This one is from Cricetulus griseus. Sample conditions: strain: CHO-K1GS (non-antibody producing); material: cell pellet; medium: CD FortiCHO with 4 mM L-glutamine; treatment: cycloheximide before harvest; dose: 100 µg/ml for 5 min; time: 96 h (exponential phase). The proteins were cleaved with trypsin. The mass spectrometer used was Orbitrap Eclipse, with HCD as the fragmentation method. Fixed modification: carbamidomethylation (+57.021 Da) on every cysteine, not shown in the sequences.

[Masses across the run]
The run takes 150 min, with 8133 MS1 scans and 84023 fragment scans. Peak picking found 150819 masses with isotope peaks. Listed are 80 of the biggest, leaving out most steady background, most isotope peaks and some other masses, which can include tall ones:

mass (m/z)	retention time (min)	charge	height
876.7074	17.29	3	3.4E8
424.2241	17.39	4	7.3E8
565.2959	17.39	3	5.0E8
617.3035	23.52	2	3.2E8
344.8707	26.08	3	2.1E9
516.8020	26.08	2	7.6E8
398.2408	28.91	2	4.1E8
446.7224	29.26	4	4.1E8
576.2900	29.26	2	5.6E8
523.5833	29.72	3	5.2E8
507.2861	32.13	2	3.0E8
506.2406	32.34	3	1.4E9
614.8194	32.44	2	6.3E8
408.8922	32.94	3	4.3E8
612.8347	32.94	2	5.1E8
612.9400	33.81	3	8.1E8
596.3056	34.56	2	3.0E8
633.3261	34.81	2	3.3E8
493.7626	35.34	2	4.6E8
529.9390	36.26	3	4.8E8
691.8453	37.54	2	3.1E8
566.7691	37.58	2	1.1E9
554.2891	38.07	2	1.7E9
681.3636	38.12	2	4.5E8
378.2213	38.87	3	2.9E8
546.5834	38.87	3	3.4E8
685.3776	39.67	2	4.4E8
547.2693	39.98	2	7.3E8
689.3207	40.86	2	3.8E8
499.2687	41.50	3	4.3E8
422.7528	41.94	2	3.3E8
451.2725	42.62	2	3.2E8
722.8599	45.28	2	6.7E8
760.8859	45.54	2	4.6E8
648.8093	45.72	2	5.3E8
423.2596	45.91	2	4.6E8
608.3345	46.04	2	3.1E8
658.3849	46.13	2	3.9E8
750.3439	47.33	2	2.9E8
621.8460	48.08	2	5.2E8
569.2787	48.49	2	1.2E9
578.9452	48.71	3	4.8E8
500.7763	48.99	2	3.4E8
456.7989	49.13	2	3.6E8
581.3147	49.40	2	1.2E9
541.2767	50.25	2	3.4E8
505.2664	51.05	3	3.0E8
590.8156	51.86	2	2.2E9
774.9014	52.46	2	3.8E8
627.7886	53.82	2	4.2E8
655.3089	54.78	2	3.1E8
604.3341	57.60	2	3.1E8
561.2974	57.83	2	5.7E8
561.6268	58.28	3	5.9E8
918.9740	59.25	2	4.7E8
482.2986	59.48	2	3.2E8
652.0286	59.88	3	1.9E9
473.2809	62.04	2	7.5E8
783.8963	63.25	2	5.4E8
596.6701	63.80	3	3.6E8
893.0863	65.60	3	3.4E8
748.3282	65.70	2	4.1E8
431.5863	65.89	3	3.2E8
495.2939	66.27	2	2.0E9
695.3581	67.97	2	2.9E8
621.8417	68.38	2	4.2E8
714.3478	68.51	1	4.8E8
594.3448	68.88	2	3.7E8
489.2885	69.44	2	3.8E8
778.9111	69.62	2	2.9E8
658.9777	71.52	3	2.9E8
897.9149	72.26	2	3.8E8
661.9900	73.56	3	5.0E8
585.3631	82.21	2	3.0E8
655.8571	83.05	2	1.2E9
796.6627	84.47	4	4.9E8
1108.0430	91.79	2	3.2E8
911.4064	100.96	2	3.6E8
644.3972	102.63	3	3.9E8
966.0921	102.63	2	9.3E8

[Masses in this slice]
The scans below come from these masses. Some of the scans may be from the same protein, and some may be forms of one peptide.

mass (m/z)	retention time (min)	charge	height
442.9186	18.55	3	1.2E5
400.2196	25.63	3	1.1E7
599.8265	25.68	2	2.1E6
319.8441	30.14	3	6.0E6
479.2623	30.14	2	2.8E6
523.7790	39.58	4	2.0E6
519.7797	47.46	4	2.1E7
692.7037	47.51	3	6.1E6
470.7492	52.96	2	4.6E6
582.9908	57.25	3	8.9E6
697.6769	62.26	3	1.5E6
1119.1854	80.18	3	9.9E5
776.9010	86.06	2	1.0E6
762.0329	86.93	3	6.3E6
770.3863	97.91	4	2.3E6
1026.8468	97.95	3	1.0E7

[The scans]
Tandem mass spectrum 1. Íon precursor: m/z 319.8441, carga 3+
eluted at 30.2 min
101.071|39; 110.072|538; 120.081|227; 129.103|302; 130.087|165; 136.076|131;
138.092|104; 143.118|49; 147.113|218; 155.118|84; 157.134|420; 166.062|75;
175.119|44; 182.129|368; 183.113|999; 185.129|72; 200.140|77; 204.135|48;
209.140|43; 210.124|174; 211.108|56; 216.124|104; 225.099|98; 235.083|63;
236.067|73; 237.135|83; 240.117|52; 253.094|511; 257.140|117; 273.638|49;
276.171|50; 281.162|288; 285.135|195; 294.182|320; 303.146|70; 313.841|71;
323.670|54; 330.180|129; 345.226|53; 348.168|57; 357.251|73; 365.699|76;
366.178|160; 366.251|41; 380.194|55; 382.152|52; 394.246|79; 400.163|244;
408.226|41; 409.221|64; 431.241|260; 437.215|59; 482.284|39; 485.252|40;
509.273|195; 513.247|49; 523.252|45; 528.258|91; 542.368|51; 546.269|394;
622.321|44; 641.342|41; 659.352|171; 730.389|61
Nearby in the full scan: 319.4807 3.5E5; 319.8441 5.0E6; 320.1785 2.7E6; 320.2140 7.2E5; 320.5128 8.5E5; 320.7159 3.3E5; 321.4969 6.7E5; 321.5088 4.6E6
Annotated peaks: 147.113 = y(1), 294.182 = y(2), 431.241 = y(3), 216.124 = y(3)^2, 546.269 = y(4), 273.638 = y(4)^2, 659.352 = y(5), 330.180 = y(5)^2, 730.389 = y(6), 365.699 = y(6)^2, 129.103 = y(1)-H2O, 130.087 = y(1)-NH3, 276.171 = y(2)-H2O, 528.258 = y(4)-H2O, 641.342 = y(5)-H2O, 210.124 = b(2)-H2O, 211.108 = b(2)-NH3, 281.162 = b(3)-H2O, 394.246 = b(4)-H2O, 509.273 = b(5)-H2O, 323.670 = b(6)-H2O^2, 101.071 = a(1), 200.140 = a(2), 313.841 = precursor-H2O^3, 157.134 = int(AL-CO), 185.129 = int(AL), 225.099 = int(DH-CO), 253.094 = int(DH), 257.140 = int(HF-CO), 285.135 = int(HF), 366.178 = int(LDH), 400.163 = int(DHF), 437.215 = int(ALDH), 513.247 = int(LDHF), 110.072 = imm(H), 120.081 = imm(F)
Possible sequences:
- QVALDHFK - 99%
From: Atlastin GTPase 3 (Atl3, A0A8C2QK54)

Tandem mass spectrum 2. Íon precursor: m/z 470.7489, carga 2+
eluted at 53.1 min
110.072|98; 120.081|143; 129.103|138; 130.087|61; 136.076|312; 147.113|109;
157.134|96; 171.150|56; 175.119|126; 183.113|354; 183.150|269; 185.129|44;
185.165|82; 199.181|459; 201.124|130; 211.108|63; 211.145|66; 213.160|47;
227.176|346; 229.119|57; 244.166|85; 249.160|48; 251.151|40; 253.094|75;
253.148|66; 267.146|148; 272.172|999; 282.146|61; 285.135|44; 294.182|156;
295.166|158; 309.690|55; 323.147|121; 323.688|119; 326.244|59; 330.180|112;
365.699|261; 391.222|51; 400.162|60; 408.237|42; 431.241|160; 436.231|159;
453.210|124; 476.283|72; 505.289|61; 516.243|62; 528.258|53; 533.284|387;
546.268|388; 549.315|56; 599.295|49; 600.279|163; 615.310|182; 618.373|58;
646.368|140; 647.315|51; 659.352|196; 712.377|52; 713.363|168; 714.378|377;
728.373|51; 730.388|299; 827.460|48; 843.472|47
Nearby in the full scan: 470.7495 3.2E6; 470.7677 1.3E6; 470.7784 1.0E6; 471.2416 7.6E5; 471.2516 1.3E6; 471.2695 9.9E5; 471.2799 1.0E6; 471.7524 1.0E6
Against scan 1, the neutral mass is about 17.03 Da lighter. The peaks in common include scan 1's y(1), y(2), y(3), y(4), y(5), y(5)^2, y(6) and y(6)^2.
Annotated peaks: 147.113 = y(1), 294.182 = y(2), 431.241 = y(3), 546.268 = y(4), 659.352 = y(5), 330.180 = y(5)^2, 730.388 = y(6), 365.699 = y(6)^2, 211.108 = b(2), 282.146 = b(3), 647.315 = b(6), 129.103 = y(1)-H2O, 130.087 = y(1)-NH3, 528.258 = y(4)-H2O, 712.377 = y(6)-H2O, 713.363 = y(6)-NH3, 183.113 = a(2), 400.162 = int(DHF), 110.072 = imm(H), 120.081 = imm(F)
Possible sequences:
- [Gln->pyro-Glu]-QVALDHFK - 99%
From: Atlastin GTPase 3 (Atl3, A0A8C2QK54)

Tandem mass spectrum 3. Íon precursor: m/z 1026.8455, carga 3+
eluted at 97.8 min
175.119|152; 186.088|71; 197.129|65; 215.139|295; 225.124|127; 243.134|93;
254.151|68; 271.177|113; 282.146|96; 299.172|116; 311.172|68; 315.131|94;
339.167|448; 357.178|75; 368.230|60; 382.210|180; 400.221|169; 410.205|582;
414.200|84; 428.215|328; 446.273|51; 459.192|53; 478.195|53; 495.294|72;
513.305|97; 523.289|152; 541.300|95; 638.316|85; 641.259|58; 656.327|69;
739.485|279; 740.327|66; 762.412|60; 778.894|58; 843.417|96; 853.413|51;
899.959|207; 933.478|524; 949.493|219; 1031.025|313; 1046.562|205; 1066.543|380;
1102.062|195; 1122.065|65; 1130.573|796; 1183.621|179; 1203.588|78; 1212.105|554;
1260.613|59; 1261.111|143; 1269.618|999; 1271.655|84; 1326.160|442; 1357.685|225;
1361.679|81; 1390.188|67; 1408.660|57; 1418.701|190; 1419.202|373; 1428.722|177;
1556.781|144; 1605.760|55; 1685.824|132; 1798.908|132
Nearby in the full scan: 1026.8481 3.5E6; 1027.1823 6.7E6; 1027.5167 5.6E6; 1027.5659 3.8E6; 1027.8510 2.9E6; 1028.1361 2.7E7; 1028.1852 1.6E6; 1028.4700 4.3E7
Annotated peaks: 175.119 = y(1), 446.273 = y(4), 762.412 = y(7), 933.478 = y(9), 1046.562 = y(10), 1183.621 = y(11), 1357.685 = y(13), 1428.722 = y(14), 1556.781 = y(15), 778.894 = y(15)^2, 1685.824 = y(16), 843.417 = y(16)^2, 1798.908 = y(17), 899.959 = y(17)^2, 949.493 = y(18)^2, 1031.025 = y(19)^2, 1066.543 = y(20)^2, 1102.062 = y(21)^2, 1130.573 = y(22)^2, 1212.105 = y(23)^2, 1269.618 = y(24)^2, 1326.160 = y(25)^2, 1361.679 = y(26)^2, 1390.188 = y(27)^2, 1418.701 = y(28)^2, 243.134 = b(2), 357.178 = b(4), 428.215 = b(5), 541.300 = b(6), 656.327 = b(7), 1122.065 = y(22)-NH3^2, 1203.588 = y(23)-NH3^2, 1260.613 = y(24)-H2O^2, 1261.111 = y(24)-NH3^2, 225.124 = b(2)-H2O, 282.146 = b(3)-H2O, 339.167 = b(4)-H2O, 410.205 = b(5)-H2O, 523.289 = b(6)-H2O, 638.316 = b(7)-H2O, 215.139 = a(2), 400.221 = a(5), 513.305 = a(6), 186.088 = int(GGA), 299.172 = int(LGGA), 1419.202 = y(28)^2+i
Possible sequences:
- ELGGAIDYGAAYVLEQASSHIGNSTQTAVR - 99%
From: Atlastin GTPase 3 (Atl3, A0A8C2QK54)

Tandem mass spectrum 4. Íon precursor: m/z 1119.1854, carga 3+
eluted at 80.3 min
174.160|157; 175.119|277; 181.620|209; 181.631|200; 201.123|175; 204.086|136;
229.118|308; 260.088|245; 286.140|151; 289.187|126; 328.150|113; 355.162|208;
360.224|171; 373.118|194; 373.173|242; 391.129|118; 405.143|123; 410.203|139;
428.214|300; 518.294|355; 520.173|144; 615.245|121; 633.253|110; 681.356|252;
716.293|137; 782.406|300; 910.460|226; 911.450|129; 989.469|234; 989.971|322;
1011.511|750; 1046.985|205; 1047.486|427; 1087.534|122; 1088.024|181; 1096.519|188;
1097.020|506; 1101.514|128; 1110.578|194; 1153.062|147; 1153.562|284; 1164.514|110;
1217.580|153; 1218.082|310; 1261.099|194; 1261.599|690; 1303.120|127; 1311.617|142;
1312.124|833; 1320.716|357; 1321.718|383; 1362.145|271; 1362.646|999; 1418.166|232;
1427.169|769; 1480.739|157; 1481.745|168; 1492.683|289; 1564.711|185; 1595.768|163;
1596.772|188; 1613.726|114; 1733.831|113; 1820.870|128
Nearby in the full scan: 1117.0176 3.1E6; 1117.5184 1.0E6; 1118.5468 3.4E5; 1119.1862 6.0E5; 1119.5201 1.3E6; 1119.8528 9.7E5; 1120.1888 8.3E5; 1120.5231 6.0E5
Annotated peaks: 289.187 = y(3), 360.224 = y(4), 518.294 = y(6), 681.356 = y(7), 782.406 = y(8), 910.460 = y(9), 1011.511 = y(10), 1110.578 = y(11), 1320.716 = y(13), 1480.739 = y(14), 1595.768 = y(15), 989.469 = y(19)^2, 1046.985 = y(20)^2, 1096.519 = y(21)^2, 1153.062 = y(22)^2, 1217.580 = y(23)^2, 1261.099 = y(24)^2, 1311.617 = y(25)^2, 1362.145 = y(26)^2, 229.118 = b(2), 286.140 = b(3), 373.173 = b(4), 633.253 = b(6), 1164.514 = b(11), 355.162 = b(4)-H2O, 615.245 = b(6)-H2O, 716.293 = b(7)-H2O, 201.123 = a(2), 260.088 = int(DGS), 373.118 = int(DCP), 391.129 = int(DGSM), 405.143 = int(GSME), 989.971 = y(19)^2+i, 1047.486 = y(20)^2+i, 1153.562 = y(22)^2+i, 1218.082 = y(23)^2+i, 1321.718 = y(13)+i, 1481.745 = y(14)+i, 1596.772 = y(15)+i
Possible sequences:
- LDGSMETTSEIVDSASHDCPLVTQTYGTAAAK - 99%
From: Equilibrative nucleoside transporter 4 (H671_4g12183, A0A061IA50)

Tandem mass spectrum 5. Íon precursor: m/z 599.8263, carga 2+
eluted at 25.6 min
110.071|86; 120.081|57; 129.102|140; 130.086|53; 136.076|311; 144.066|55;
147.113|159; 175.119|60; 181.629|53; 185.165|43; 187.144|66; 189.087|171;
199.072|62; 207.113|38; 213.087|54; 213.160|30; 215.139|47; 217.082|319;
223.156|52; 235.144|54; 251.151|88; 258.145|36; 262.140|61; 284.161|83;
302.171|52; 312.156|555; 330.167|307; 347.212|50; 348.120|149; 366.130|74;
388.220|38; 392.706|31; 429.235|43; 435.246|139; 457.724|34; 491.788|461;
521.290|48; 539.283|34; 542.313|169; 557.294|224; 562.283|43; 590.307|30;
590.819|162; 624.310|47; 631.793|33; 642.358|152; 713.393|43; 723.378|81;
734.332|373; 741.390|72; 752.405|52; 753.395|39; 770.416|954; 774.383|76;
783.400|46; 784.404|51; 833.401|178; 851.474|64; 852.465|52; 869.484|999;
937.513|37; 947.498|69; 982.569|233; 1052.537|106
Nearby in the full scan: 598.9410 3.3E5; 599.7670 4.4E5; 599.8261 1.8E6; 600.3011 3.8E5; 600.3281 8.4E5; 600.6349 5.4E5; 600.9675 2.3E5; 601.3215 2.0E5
Annotated peaks: 147.113 = y(1), 262.140 = y(2), 557.294 = y(5), 713.393 = y(6), 770.416 = y(7), 869.484 = y(8), 435.246 = y(8)^2, 982.569 = y(9), 491.788 = y(9)^2, 542.313 = y(10)^2, 217.082 = b(2), 330.167 = b(3), 429.235 = b(4), 642.358 = b(6), 937.513 = b(9), 1052.537 = b(10), 129.102 = y(1)-H2O, 130.086 = y(1)-NH3, 539.283 = y(5)-H2O, 752.405 = y(7)-H2O, 753.395 = y(7)-NH3, 851.474 = y(8)-H2O, 852.465 = y(8)-NH3, 199.072 = b(2)-H2O, 312.156 = b(3)-H2O, 189.087 = a(2), 302.171 = a(3), 590.819 = precursor-H2O^2, 185.165 = int(IV-CO), 187.144 = int(TI-CO), 213.160 = int(IV), 215.139 = int(TI)
Possible sequences:
- DTIVGRPPTDK - 99%
From: Atlastin GTPase 3 (Atl3, A0A8C2QK54)

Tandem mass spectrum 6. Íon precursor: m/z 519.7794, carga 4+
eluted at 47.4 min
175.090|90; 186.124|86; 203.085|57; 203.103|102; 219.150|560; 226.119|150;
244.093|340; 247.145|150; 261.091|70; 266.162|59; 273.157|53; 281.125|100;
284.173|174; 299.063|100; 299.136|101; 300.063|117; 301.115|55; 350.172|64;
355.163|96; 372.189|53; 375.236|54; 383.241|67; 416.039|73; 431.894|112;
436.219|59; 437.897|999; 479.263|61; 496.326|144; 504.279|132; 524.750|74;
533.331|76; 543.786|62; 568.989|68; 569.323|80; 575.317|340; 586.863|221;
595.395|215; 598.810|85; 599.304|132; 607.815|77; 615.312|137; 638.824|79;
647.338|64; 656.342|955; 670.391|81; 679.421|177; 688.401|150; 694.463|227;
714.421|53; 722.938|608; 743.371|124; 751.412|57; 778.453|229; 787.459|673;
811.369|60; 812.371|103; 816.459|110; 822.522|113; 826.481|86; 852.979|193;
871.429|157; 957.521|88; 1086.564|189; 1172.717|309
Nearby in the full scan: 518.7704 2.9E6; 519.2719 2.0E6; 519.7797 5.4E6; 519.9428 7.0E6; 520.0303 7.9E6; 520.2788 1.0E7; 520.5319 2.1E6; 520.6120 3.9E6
Annotated peaks: 284.173 = y(2), 383.241 = y(3), 496.326 = y(4), 595.395 = y(5), 694.463 = y(6), 822.522 = y(7), 1172.717 = y(11), 586.863 = y(11)^2, 679.421 = y(13)^2, 722.938 = y(14)^2, 787.459 = y(15)^2, 852.979 = y(16)^2, 568.989 = y(16)^3, 301.115 = b(4), 266.162 = y(2)-H2O, 714.421 = y(14)-NH3^2, 778.453 = y(15)-H2O^2, 244.093 = int(AGD), 273.157 = int(SGK), 479.263 = int(PGPVQ), 569.323 = y(16)^3+i
Possible sequences:
- GAGDAMESGKPGPVQVVLVHK - 99%
From: Atlastin GTPase 3 (Atl3, A0A8C2QK54)
Probable second peptide in the scan: ERESLQQLAEVTR (3+), giving 375.236 = y(3), 504.279 = y(4), 575.317 = y(5), 615.312 = b(5), 688.401 = y(6), 743.371 = b(6), 816.459 = y(7), 871.429 = b(7)

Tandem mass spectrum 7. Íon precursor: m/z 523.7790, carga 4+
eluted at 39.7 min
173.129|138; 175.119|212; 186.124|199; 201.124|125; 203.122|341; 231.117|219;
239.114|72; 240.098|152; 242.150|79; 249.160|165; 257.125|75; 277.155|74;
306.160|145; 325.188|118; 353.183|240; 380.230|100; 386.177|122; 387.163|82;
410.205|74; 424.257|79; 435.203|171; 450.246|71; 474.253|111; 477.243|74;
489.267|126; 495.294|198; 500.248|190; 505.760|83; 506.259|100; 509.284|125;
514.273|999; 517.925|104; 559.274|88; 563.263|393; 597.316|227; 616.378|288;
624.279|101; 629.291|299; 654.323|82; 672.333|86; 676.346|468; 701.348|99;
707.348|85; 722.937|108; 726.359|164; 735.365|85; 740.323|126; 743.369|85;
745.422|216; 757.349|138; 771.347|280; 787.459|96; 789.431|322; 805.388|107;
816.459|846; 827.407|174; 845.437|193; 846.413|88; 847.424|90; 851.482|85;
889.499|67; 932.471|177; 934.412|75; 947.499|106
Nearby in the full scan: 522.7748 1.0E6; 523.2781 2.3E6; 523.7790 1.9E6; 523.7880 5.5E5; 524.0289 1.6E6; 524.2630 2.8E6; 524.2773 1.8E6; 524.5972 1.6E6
Annotated peaks: 722.937 = y(14)^2, 787.459 = y(15)^2, 846.413 = b(18)-H2O^2
Possible sequences:
- GAGDAM[Oxidation]ESGKPGPVQVVLVHK - 60%
From: Atlastin GTPase 3 (Atl3, A0A8C2QK54), if the peptide is right

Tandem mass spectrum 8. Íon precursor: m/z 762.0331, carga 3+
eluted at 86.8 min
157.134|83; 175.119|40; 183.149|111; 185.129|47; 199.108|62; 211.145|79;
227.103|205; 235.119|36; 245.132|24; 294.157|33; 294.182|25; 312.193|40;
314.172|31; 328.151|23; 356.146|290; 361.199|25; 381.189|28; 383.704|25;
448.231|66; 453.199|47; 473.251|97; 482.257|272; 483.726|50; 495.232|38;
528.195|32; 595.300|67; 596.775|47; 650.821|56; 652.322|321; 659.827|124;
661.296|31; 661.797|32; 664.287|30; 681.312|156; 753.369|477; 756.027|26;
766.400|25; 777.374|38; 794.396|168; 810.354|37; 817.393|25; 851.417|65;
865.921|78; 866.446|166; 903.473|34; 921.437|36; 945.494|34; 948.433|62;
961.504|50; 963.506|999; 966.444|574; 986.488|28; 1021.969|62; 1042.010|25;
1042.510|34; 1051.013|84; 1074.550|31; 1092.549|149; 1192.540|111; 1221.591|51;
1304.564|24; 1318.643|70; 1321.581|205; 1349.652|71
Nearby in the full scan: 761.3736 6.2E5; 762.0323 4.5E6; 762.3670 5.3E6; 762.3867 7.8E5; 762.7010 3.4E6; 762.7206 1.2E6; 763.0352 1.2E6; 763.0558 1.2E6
Annotated peaks: 175.119 = y(1), 361.199 = y(2), 448.231 = y(3), 595.300 = y(4), 652.322 = y(5), 753.369 = y(6), 866.446 = y(7), 963.506 = y(8), 482.257 = y(8)^2, 1092.549 = y(9), 1221.591 = y(10), 1318.643 = y(11), 659.827 = y(11)^2, 294.157 = b(3), 381.189 = b(4), 495.232 = b(5), 681.312 = b(6), 794.396 = b(7), 851.417 = b(8), 966.444 = b(9), 483.726 = b(9)^2, 1192.540 = b(11), 596.775 = b(11)^2, 1321.581 = b(12), 661.296 = b(12)^2, 945.494 = y(8)-H2O, 473.251 = y(8)-H2O^2, 650.821 = y(11)-H2O^2, 664.287 = b(6)-NH3, 777.374 = b(7)-NH3, 948.433 = b(9)-H2O, 1304.564 = b(12)-NH3, 766.400 = a(7), 756.027 = precursor-H2O^3, 183.149 = int(PL-CO), 199.108 = int(PE-CO), 211.145 = int(PL), 227.103 = int(PE), 294.182 = int(PLT-H2O), 312.193 = int(PLT), 356.146 = int(PEE), 453.199 = int(PEEP), 661.797 = b(12)^2+i
Possible sequences:
- VGHSNWLGDPEEPLTGFSWR - 99%
From: Atlastin GTPase 3 (Atl3, A0A8C2QK54)

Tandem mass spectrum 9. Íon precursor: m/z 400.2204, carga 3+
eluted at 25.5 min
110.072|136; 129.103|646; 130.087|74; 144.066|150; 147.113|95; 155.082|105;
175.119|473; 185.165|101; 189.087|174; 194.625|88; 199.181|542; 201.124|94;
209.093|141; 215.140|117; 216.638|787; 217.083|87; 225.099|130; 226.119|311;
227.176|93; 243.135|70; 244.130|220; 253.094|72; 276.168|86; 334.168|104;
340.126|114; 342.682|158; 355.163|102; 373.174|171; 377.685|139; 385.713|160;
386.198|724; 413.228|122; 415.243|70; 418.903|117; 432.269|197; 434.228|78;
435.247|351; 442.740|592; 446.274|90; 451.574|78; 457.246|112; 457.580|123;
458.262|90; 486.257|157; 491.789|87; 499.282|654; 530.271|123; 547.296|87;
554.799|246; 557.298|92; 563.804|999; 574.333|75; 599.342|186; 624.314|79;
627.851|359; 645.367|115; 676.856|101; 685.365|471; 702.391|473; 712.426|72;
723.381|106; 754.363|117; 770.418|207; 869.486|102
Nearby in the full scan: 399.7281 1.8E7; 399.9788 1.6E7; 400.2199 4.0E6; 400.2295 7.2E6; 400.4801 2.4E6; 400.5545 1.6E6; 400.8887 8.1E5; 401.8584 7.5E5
The same neutral mass as scan 5, at another charge and at about the same time. Recurring here: that scan's b(2), y(1), y(5), y(7), y(8), y(8)^2 and y(9)^2.
Annotated peaks: 147.113 = y(1), 557.298 = y(5), 770.418 = y(7), 385.713 = y(7)^2, 869.486 = y(8), 435.247 = y(8)^2, 491.789 = y(9)^2, 217.083 = b(2), 486.257 = b(5), 129.103 = y(1)-H2O, 130.087 = y(1)-NH3, 244.130 = y(2)-H2O, 189.087 = a(2), 458.262 = a(5)
Possible sequences:
- DTIVGRPPTDK - 90%
From: Atlastin GTPase 3 (Atl3, A0A8C2QK54)
Probable second peptide in the scan: LIDKEIISHDTRR (4+), giving 175.119 = y(1), 227.176 = b(2), 432.269 = y(3), 547.296 = y(4), 599.342 = b(5), 712.426 = b(6)

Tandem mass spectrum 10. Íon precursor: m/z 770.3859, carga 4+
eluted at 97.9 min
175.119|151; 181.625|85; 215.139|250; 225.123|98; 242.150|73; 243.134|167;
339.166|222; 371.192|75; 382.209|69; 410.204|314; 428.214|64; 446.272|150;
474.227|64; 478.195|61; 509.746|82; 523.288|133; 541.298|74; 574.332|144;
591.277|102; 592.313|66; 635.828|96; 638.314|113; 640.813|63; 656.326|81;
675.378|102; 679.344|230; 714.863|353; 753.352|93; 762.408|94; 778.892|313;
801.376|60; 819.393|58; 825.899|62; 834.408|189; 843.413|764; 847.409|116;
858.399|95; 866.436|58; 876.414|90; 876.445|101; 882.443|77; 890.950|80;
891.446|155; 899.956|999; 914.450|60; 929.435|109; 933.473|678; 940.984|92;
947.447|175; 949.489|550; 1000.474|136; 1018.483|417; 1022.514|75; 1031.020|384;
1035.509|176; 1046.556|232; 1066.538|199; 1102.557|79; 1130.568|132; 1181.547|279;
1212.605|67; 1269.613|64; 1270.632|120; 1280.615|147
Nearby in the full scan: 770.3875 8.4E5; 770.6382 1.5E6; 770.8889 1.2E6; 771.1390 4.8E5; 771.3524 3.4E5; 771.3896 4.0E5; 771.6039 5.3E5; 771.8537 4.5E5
The same neutral mass as scan 3, at another charge and at about the same time. The peaks in common include that scan's y(15)^2, y(16)^2, y(17)^2, y(18)^2, y(19)^2, y(20)^2, y(22)^2 and y(24)^2.
Annotated peaks: 175.119 = y(1), 446.272 = y(4), 574.332 = y(5), 675.378 = y(6), 762.408 = y(7), 876.445 = y(8), 933.473 = y(9), 1046.556 = y(10), 592.313 = y(11)^2, 635.828 = y(12)^2, 679.344 = y(13)^2, 714.863 = y(14)^2, 778.892 = y(15)^2, 843.413 = y(16)^2, 899.956 = y(17)^2, 949.489 = y(18)^2, 1031.020 = y(19)^2, 1066.538 = y(20)^2, 1130.568 = y(22)^2, 1269.613 = y(24)^2, 243.134 = b(2), 428.214 = b(5), 541.298 = b(6), 656.326 = b(7), 819.393 = b(8), 876.414 = b(9), 947.447 = b(10), 1018.483 = b(11), 1181.547 = b(12), 1280.615 = b(13), 834.408 = y(16)-H2O^2, 890.950 = y(17)-H2O^2, 891.446 = y(17)-NH3^2, 940.984 = y(18)-NH3^2, 1022.514 = y(19)-NH3^2, 225.123 = b(2)-H2O, 339.166 = b(4)-H2O, 410.204 = b(5)-H2O, 523.288 = b(6)-H2O, 638.314 = b(7)-H2O, 801.376 = b(8)-H2O, 858.399 = b(9)-H2O, 929.435 = b(10)-H2O, 1000.474 = b(11)-H2O, 215.139 = a(2), 242.150 = int(GAI), 371.192 = int(LEQ)
Possible sequences:
- ELGGAIDYGAAYVLEQASSHIGNSTQTAVR - 99%
From: Atlastin GTPase 3 (Atl3, A0A8C2QK54)

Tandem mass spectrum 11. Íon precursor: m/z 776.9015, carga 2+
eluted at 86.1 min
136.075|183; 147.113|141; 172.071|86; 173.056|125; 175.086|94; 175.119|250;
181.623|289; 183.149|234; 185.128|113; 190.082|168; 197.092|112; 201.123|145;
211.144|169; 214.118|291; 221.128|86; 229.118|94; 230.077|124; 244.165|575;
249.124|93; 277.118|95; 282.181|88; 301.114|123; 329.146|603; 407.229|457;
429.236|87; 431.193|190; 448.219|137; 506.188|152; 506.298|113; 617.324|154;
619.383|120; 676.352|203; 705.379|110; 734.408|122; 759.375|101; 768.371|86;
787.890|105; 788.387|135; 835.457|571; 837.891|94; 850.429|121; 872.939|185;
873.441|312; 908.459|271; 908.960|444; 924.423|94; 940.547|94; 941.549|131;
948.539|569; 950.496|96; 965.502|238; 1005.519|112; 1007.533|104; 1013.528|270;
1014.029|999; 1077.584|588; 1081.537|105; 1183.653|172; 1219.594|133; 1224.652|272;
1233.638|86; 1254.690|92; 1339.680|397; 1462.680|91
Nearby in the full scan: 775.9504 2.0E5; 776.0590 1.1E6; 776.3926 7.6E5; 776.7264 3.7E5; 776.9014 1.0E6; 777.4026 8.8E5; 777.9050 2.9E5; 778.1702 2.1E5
Annotated peaks: 147.113 = y(1), 244.165 = y(2), 407.229 = y(3), 506.298 = y(4), 619.383 = y(5), 734.408 = y(6), 835.457 = y(7), 948.539 = y(8), 1077.584 = y(9), 1224.652 = y(10), 1339.680 = y(11), 214.118 = b(2), 329.146 = b(3), 197.092 = b(2)-NH3, 429.236 = int(TDIV), 506.188 = int(NDFE), 136.075 = imm(Y)
Possible sequences:
- VNDFEITDIVYPK - 99%
From: Kinetochore protein NUF2 (A0A8C2M9Q1)

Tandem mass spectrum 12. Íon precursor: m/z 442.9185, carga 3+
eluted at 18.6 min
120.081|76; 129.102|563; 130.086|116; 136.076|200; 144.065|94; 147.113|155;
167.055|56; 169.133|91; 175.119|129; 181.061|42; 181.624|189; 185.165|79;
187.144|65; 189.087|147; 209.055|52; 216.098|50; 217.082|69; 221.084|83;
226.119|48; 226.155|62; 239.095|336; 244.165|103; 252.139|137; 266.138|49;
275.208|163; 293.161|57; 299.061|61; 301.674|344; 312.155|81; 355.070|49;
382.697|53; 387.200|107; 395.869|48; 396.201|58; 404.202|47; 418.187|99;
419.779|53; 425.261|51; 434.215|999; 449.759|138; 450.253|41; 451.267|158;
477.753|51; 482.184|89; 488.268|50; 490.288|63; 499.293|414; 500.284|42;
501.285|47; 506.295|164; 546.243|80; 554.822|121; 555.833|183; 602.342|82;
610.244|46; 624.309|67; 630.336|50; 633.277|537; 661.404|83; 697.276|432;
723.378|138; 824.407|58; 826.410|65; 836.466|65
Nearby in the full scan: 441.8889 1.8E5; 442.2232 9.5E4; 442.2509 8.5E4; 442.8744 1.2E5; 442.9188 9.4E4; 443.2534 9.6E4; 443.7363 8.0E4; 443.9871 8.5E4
Compared with scan 9, this peptide measures about 128.09 Da heavier. Shared peaks include scan 9's b(2) and y(1). Shifted by that mass, divided by the ion's charge: scan 9's y(7)^2 to 449.759 (y(8)^2 here), y(8)^2 to 499.293 (y(9)^2 here), y(9)^2 to 555.833 (y(10)^2 here).
Annotated peaks: 147.113 = y(1), 275.208 = y(2), 449.759 = y(8)^2, 499.293 = y(9)^2, 555.833 = y(10)^2, 217.082 = b(2), 836.466 = b(8), 129.102 = y(1)-H2O, 130.086 = y(1)-NH3, 490.288 = y(9)-H2O^2, 312.155 = b(3)-H2O, 189.087 = a(2)
Possible sequences:
- DTIVGRPPTDKK - 99%
From: Atlastin GTPase 3 (Atl3, A0A8C2QK54)

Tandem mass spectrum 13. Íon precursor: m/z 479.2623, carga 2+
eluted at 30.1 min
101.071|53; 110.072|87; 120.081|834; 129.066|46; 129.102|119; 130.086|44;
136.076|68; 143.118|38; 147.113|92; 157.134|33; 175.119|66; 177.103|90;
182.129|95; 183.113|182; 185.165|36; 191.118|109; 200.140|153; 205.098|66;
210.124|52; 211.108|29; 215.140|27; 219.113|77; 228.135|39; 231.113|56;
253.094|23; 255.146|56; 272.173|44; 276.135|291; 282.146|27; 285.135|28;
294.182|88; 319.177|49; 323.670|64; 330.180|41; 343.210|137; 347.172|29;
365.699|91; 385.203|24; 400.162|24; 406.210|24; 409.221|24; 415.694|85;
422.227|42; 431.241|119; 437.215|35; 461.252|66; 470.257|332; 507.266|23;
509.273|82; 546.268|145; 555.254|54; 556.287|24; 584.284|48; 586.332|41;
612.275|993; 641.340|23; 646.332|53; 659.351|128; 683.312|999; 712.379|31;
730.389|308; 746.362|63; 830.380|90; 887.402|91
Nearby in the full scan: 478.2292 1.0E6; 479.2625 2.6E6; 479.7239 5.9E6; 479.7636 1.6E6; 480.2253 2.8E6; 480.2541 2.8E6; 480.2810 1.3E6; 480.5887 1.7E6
Same neutral mass as scan 1, at another charge and at about the same time. Shared peaks include that scan's y(1), y(2), y(3), y(4), y(5), y(5)^2, y(6) and y(6)^2.
Annotated peaks: 147.113 = y(1), 294.182 = y(2), 431.241 = y(3), 546.268 = y(4), 659.351 = y(5), 330.180 = y(5)^2, 730.389 = y(6), 365.699 = y(6)^2, 228.135 = b(2), 406.210 = b(7)^2, 129.102 = y(1)-H2O, 130.086 = y(1)-NH3, 641.340 = y(5)-H2O, 712.379 = y(6)-H2O, 210.124 = b(2)-H2O, 211.108 = b(2)-NH3, 282.146 = b(3)-NH3, 509.273 = b(5)-H2O, 646.332 = b(6)-H2O, 323.670 = b(6)-H2O^2, 101.071 = a(1), 200.140 = a(2), 470.257 = precursor-H2O^2, 400.162 = int(DHF), 437.215 = int(ALDH), 110.072 = imm(H), 120.081 = imm(F)
Possible sequences:
- QVALDHFK - 99%
From: Atlastin GTPase 3 (Atl3, A0A8C2QK54)

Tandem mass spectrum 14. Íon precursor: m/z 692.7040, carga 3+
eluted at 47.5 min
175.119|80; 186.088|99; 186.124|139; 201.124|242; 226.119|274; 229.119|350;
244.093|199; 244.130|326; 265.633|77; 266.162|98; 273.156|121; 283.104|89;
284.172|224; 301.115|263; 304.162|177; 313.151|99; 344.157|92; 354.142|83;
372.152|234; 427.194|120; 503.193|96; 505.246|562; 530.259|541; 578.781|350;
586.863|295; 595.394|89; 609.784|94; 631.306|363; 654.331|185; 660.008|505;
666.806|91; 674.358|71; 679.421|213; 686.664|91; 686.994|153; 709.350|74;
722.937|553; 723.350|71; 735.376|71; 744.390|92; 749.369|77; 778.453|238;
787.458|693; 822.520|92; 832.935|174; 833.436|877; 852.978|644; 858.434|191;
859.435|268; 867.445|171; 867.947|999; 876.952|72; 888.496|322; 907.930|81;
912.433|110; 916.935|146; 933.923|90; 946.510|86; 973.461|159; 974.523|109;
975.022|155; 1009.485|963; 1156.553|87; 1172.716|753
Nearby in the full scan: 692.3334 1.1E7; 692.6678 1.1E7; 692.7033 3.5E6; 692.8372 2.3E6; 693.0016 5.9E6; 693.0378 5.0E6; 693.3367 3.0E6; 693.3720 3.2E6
The same neutral mass as scan 6, in a different charge state and at about the same time. The peaks in common include that scan's y(5), y(7), y(11), y(11)^2, y(13)^2, y(14)^2, y(15)^2 and y(16)^2.
Annotated peaks: 284.172 = y(2), 595.394 = y(5), 822.520 = y(7), 1172.716 = y(11), 586.863 = y(11)^2, 679.421 = y(13)^2, 722.937 = y(14)^2, 787.458 = y(15)^2, 852.978 = y(16)^2, 888.496 = y(17)^2, 974.523 = y(19)^2, 186.088 = b(3), 301.115 = b(4), 372.152 = b(5), 503.193 = b(6), 266.162 = y(2)-H2O, 778.453 = y(15)-H2O^2, 283.104 = b(4)-H2O, 354.142 = b(5)-H2O, 344.157 = a(5), 244.093 = int(AGD), 273.156 = int(SGK), 975.022 = y(19)^2+i
Possible sequences:
- GAGDAMESGKPGPVQVVLVHK - 99%
From: Atlastin GTPase 3 (Atl3, A0A8C2QK54)

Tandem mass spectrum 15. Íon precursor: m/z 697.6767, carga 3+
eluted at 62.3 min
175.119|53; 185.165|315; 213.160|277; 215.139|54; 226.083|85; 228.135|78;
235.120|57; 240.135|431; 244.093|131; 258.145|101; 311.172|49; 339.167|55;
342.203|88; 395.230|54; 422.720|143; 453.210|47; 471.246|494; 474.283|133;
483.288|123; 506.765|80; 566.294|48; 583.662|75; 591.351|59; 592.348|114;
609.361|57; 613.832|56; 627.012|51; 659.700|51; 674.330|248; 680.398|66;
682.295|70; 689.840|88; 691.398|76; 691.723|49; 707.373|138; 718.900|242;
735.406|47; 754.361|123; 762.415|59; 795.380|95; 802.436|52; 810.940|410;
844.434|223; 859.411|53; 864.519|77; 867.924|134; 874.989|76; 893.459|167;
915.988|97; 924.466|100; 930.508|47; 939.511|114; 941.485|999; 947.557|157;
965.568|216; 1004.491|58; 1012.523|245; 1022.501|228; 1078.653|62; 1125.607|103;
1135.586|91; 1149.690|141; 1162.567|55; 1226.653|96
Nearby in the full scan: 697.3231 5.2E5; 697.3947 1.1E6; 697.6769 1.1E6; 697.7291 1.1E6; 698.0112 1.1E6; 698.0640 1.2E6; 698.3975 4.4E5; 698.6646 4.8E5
Annotated peaks: 691.398 = y(6), 893.459 = y(8), 1022.501 = y(9), 1135.586 = y(10), 689.840 = y(12)^2, 754.361 = y(13)^2, 867.924 = y(15)^2, 924.466 = y(16)^2, 244.093 = b(2), 1004.491 = y(9)-H2O, 859.411 = y(15)-NH3^2, 226.083 = b(2)-H2O, 339.167 = b(3)-H2O, 453.210 = b(4)-H2O, 566.294 = b(5)-H2O
Possible sequences:
- ENLNLEDQIESDSSELKK - 90%
From: Kinetochore protein NUF2 (A0A8C2M9Q1)

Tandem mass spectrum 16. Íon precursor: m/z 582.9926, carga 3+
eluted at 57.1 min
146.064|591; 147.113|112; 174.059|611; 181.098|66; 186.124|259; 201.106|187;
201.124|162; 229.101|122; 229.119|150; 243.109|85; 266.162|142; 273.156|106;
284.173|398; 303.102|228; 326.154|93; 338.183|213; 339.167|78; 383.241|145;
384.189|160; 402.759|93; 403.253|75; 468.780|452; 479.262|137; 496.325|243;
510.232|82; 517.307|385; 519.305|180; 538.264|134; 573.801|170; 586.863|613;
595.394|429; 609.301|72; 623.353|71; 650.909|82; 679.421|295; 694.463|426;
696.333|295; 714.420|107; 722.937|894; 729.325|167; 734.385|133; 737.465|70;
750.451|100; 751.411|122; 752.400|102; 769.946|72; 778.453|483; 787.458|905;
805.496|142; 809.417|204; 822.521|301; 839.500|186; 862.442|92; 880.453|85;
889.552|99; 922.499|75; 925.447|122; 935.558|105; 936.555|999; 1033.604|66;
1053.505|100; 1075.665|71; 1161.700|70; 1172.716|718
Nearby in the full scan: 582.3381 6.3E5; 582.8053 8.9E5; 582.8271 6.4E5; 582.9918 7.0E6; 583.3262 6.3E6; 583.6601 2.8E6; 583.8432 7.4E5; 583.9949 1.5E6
Against scan 6, this peptide measures about 329.13 Da lighter. Shared peaks include scan 6's y(5), y(6), y(7), y(11), y(11)^2, y(13)^2, y(14)^2 and y(15)^2.
Annotated peaks: 147.113 = y(1), 284.173 = y(2), 383.241 = y(3), 496.325 = y(4), 595.394 = y(5), 694.463 = y(6), 822.521 = y(7), 1075.665 = y(10), 1172.716 = y(11), 586.863 = y(11)^2, 650.909 = y(12)^2, 679.421 = y(13)^2, 722.937 = y(14)^2, 787.458 = y(15)^2, 174.059 = b(1), 303.102 = b(2), 729.325 = b(7), 925.447 = b(9), 1053.505 = b(10), 266.162 = y(2)-H2O, 805.496 = y(7)-NH3, 403.253 = y(7)-NH3^2, 714.420 = y(14)-NH3^2, 778.453 = y(15)-H2O^2, 146.064 = a(1), 186.124 = int(GK), 273.156 = int(SGK), 479.262 = int(PGPVQ)
Possible sequences:
- [Acetyl]-MESGKPGPVQVVLVHK - 99%
From: Atlastin GTPase 3 (Atl3, A0A8C2QK54)
Probable second peptide in the scan: QNLLSVGDYR (2+), giving 243.109 = b(2), 338.183 = y(2), 510.232 = y(4), 609.301 = y(5), 696.333 = y(6), 809.417 = y(7), 922.499 = y(8)

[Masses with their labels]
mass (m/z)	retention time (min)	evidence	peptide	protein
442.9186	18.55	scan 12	DTIVGRPPTDKK	Atl3
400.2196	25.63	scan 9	DTIVGRPPTDK	Atl3
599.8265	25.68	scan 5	DTIVGRPPTDK	Atl3
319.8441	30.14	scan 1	QVALDHFK	Atl3
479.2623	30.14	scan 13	QVALDHFK	Atl3
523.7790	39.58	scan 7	GAGDAM[Oxidation]ESGKPGPVQVVLVHK (uncertain)	Atl3, if the peptide is right
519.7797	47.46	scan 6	GAGDAMESGKPGPVQVVLVHK	Atl3
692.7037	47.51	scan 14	GAGDAMESGKPGPVQVVLVHK	Atl3
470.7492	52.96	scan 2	[Gln->pyro-Glu]-QVALDHFK	Atl3
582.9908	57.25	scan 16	[Acetyl]-MESGKPGPVQVVLVHK	Atl3
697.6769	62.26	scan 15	ENLNLEDQIESDSSELKK	Kinetochore protein NUF2 (A0A8C2M9Q1)
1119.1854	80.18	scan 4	LDGSMETTSEIVDSASHDCPLVTQTYGTAAAK	Equilibrative nucleoside transporter 4 (A0A061IA50)
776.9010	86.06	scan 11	VNDFEITDIVYPK	Kinetochore protein NUF2 (A0A8C2M9Q1)
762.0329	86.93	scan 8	VGHSNWLGDPEEPLTGFSWR	Atl3
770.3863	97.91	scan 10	ELGGAIDYGAAYVLEQASSHIGNSTQTAVR	Atl3
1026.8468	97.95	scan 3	ELGGAIDYGAAYVLEQASSHIGNSTQTAVR	Atl3

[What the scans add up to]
- Scans 1, 2, 3, 5, 6, 8, 9, 10, 12, 13, 14 and 16: 7 peptides of Atlastin GTPase 3 (Atl3, A0A8C2QK54). These scans cover residues 14-34, 89-108, 391-398 and 497-538 of its 540 residues. Scan 7 may belong here too.
- Scans 11 and 15: 2 peptides of Kinetochore protein NUF2 (A0A8C2M9Q1). These scans cover residues 101-113 and 316-333 of its 472 residues.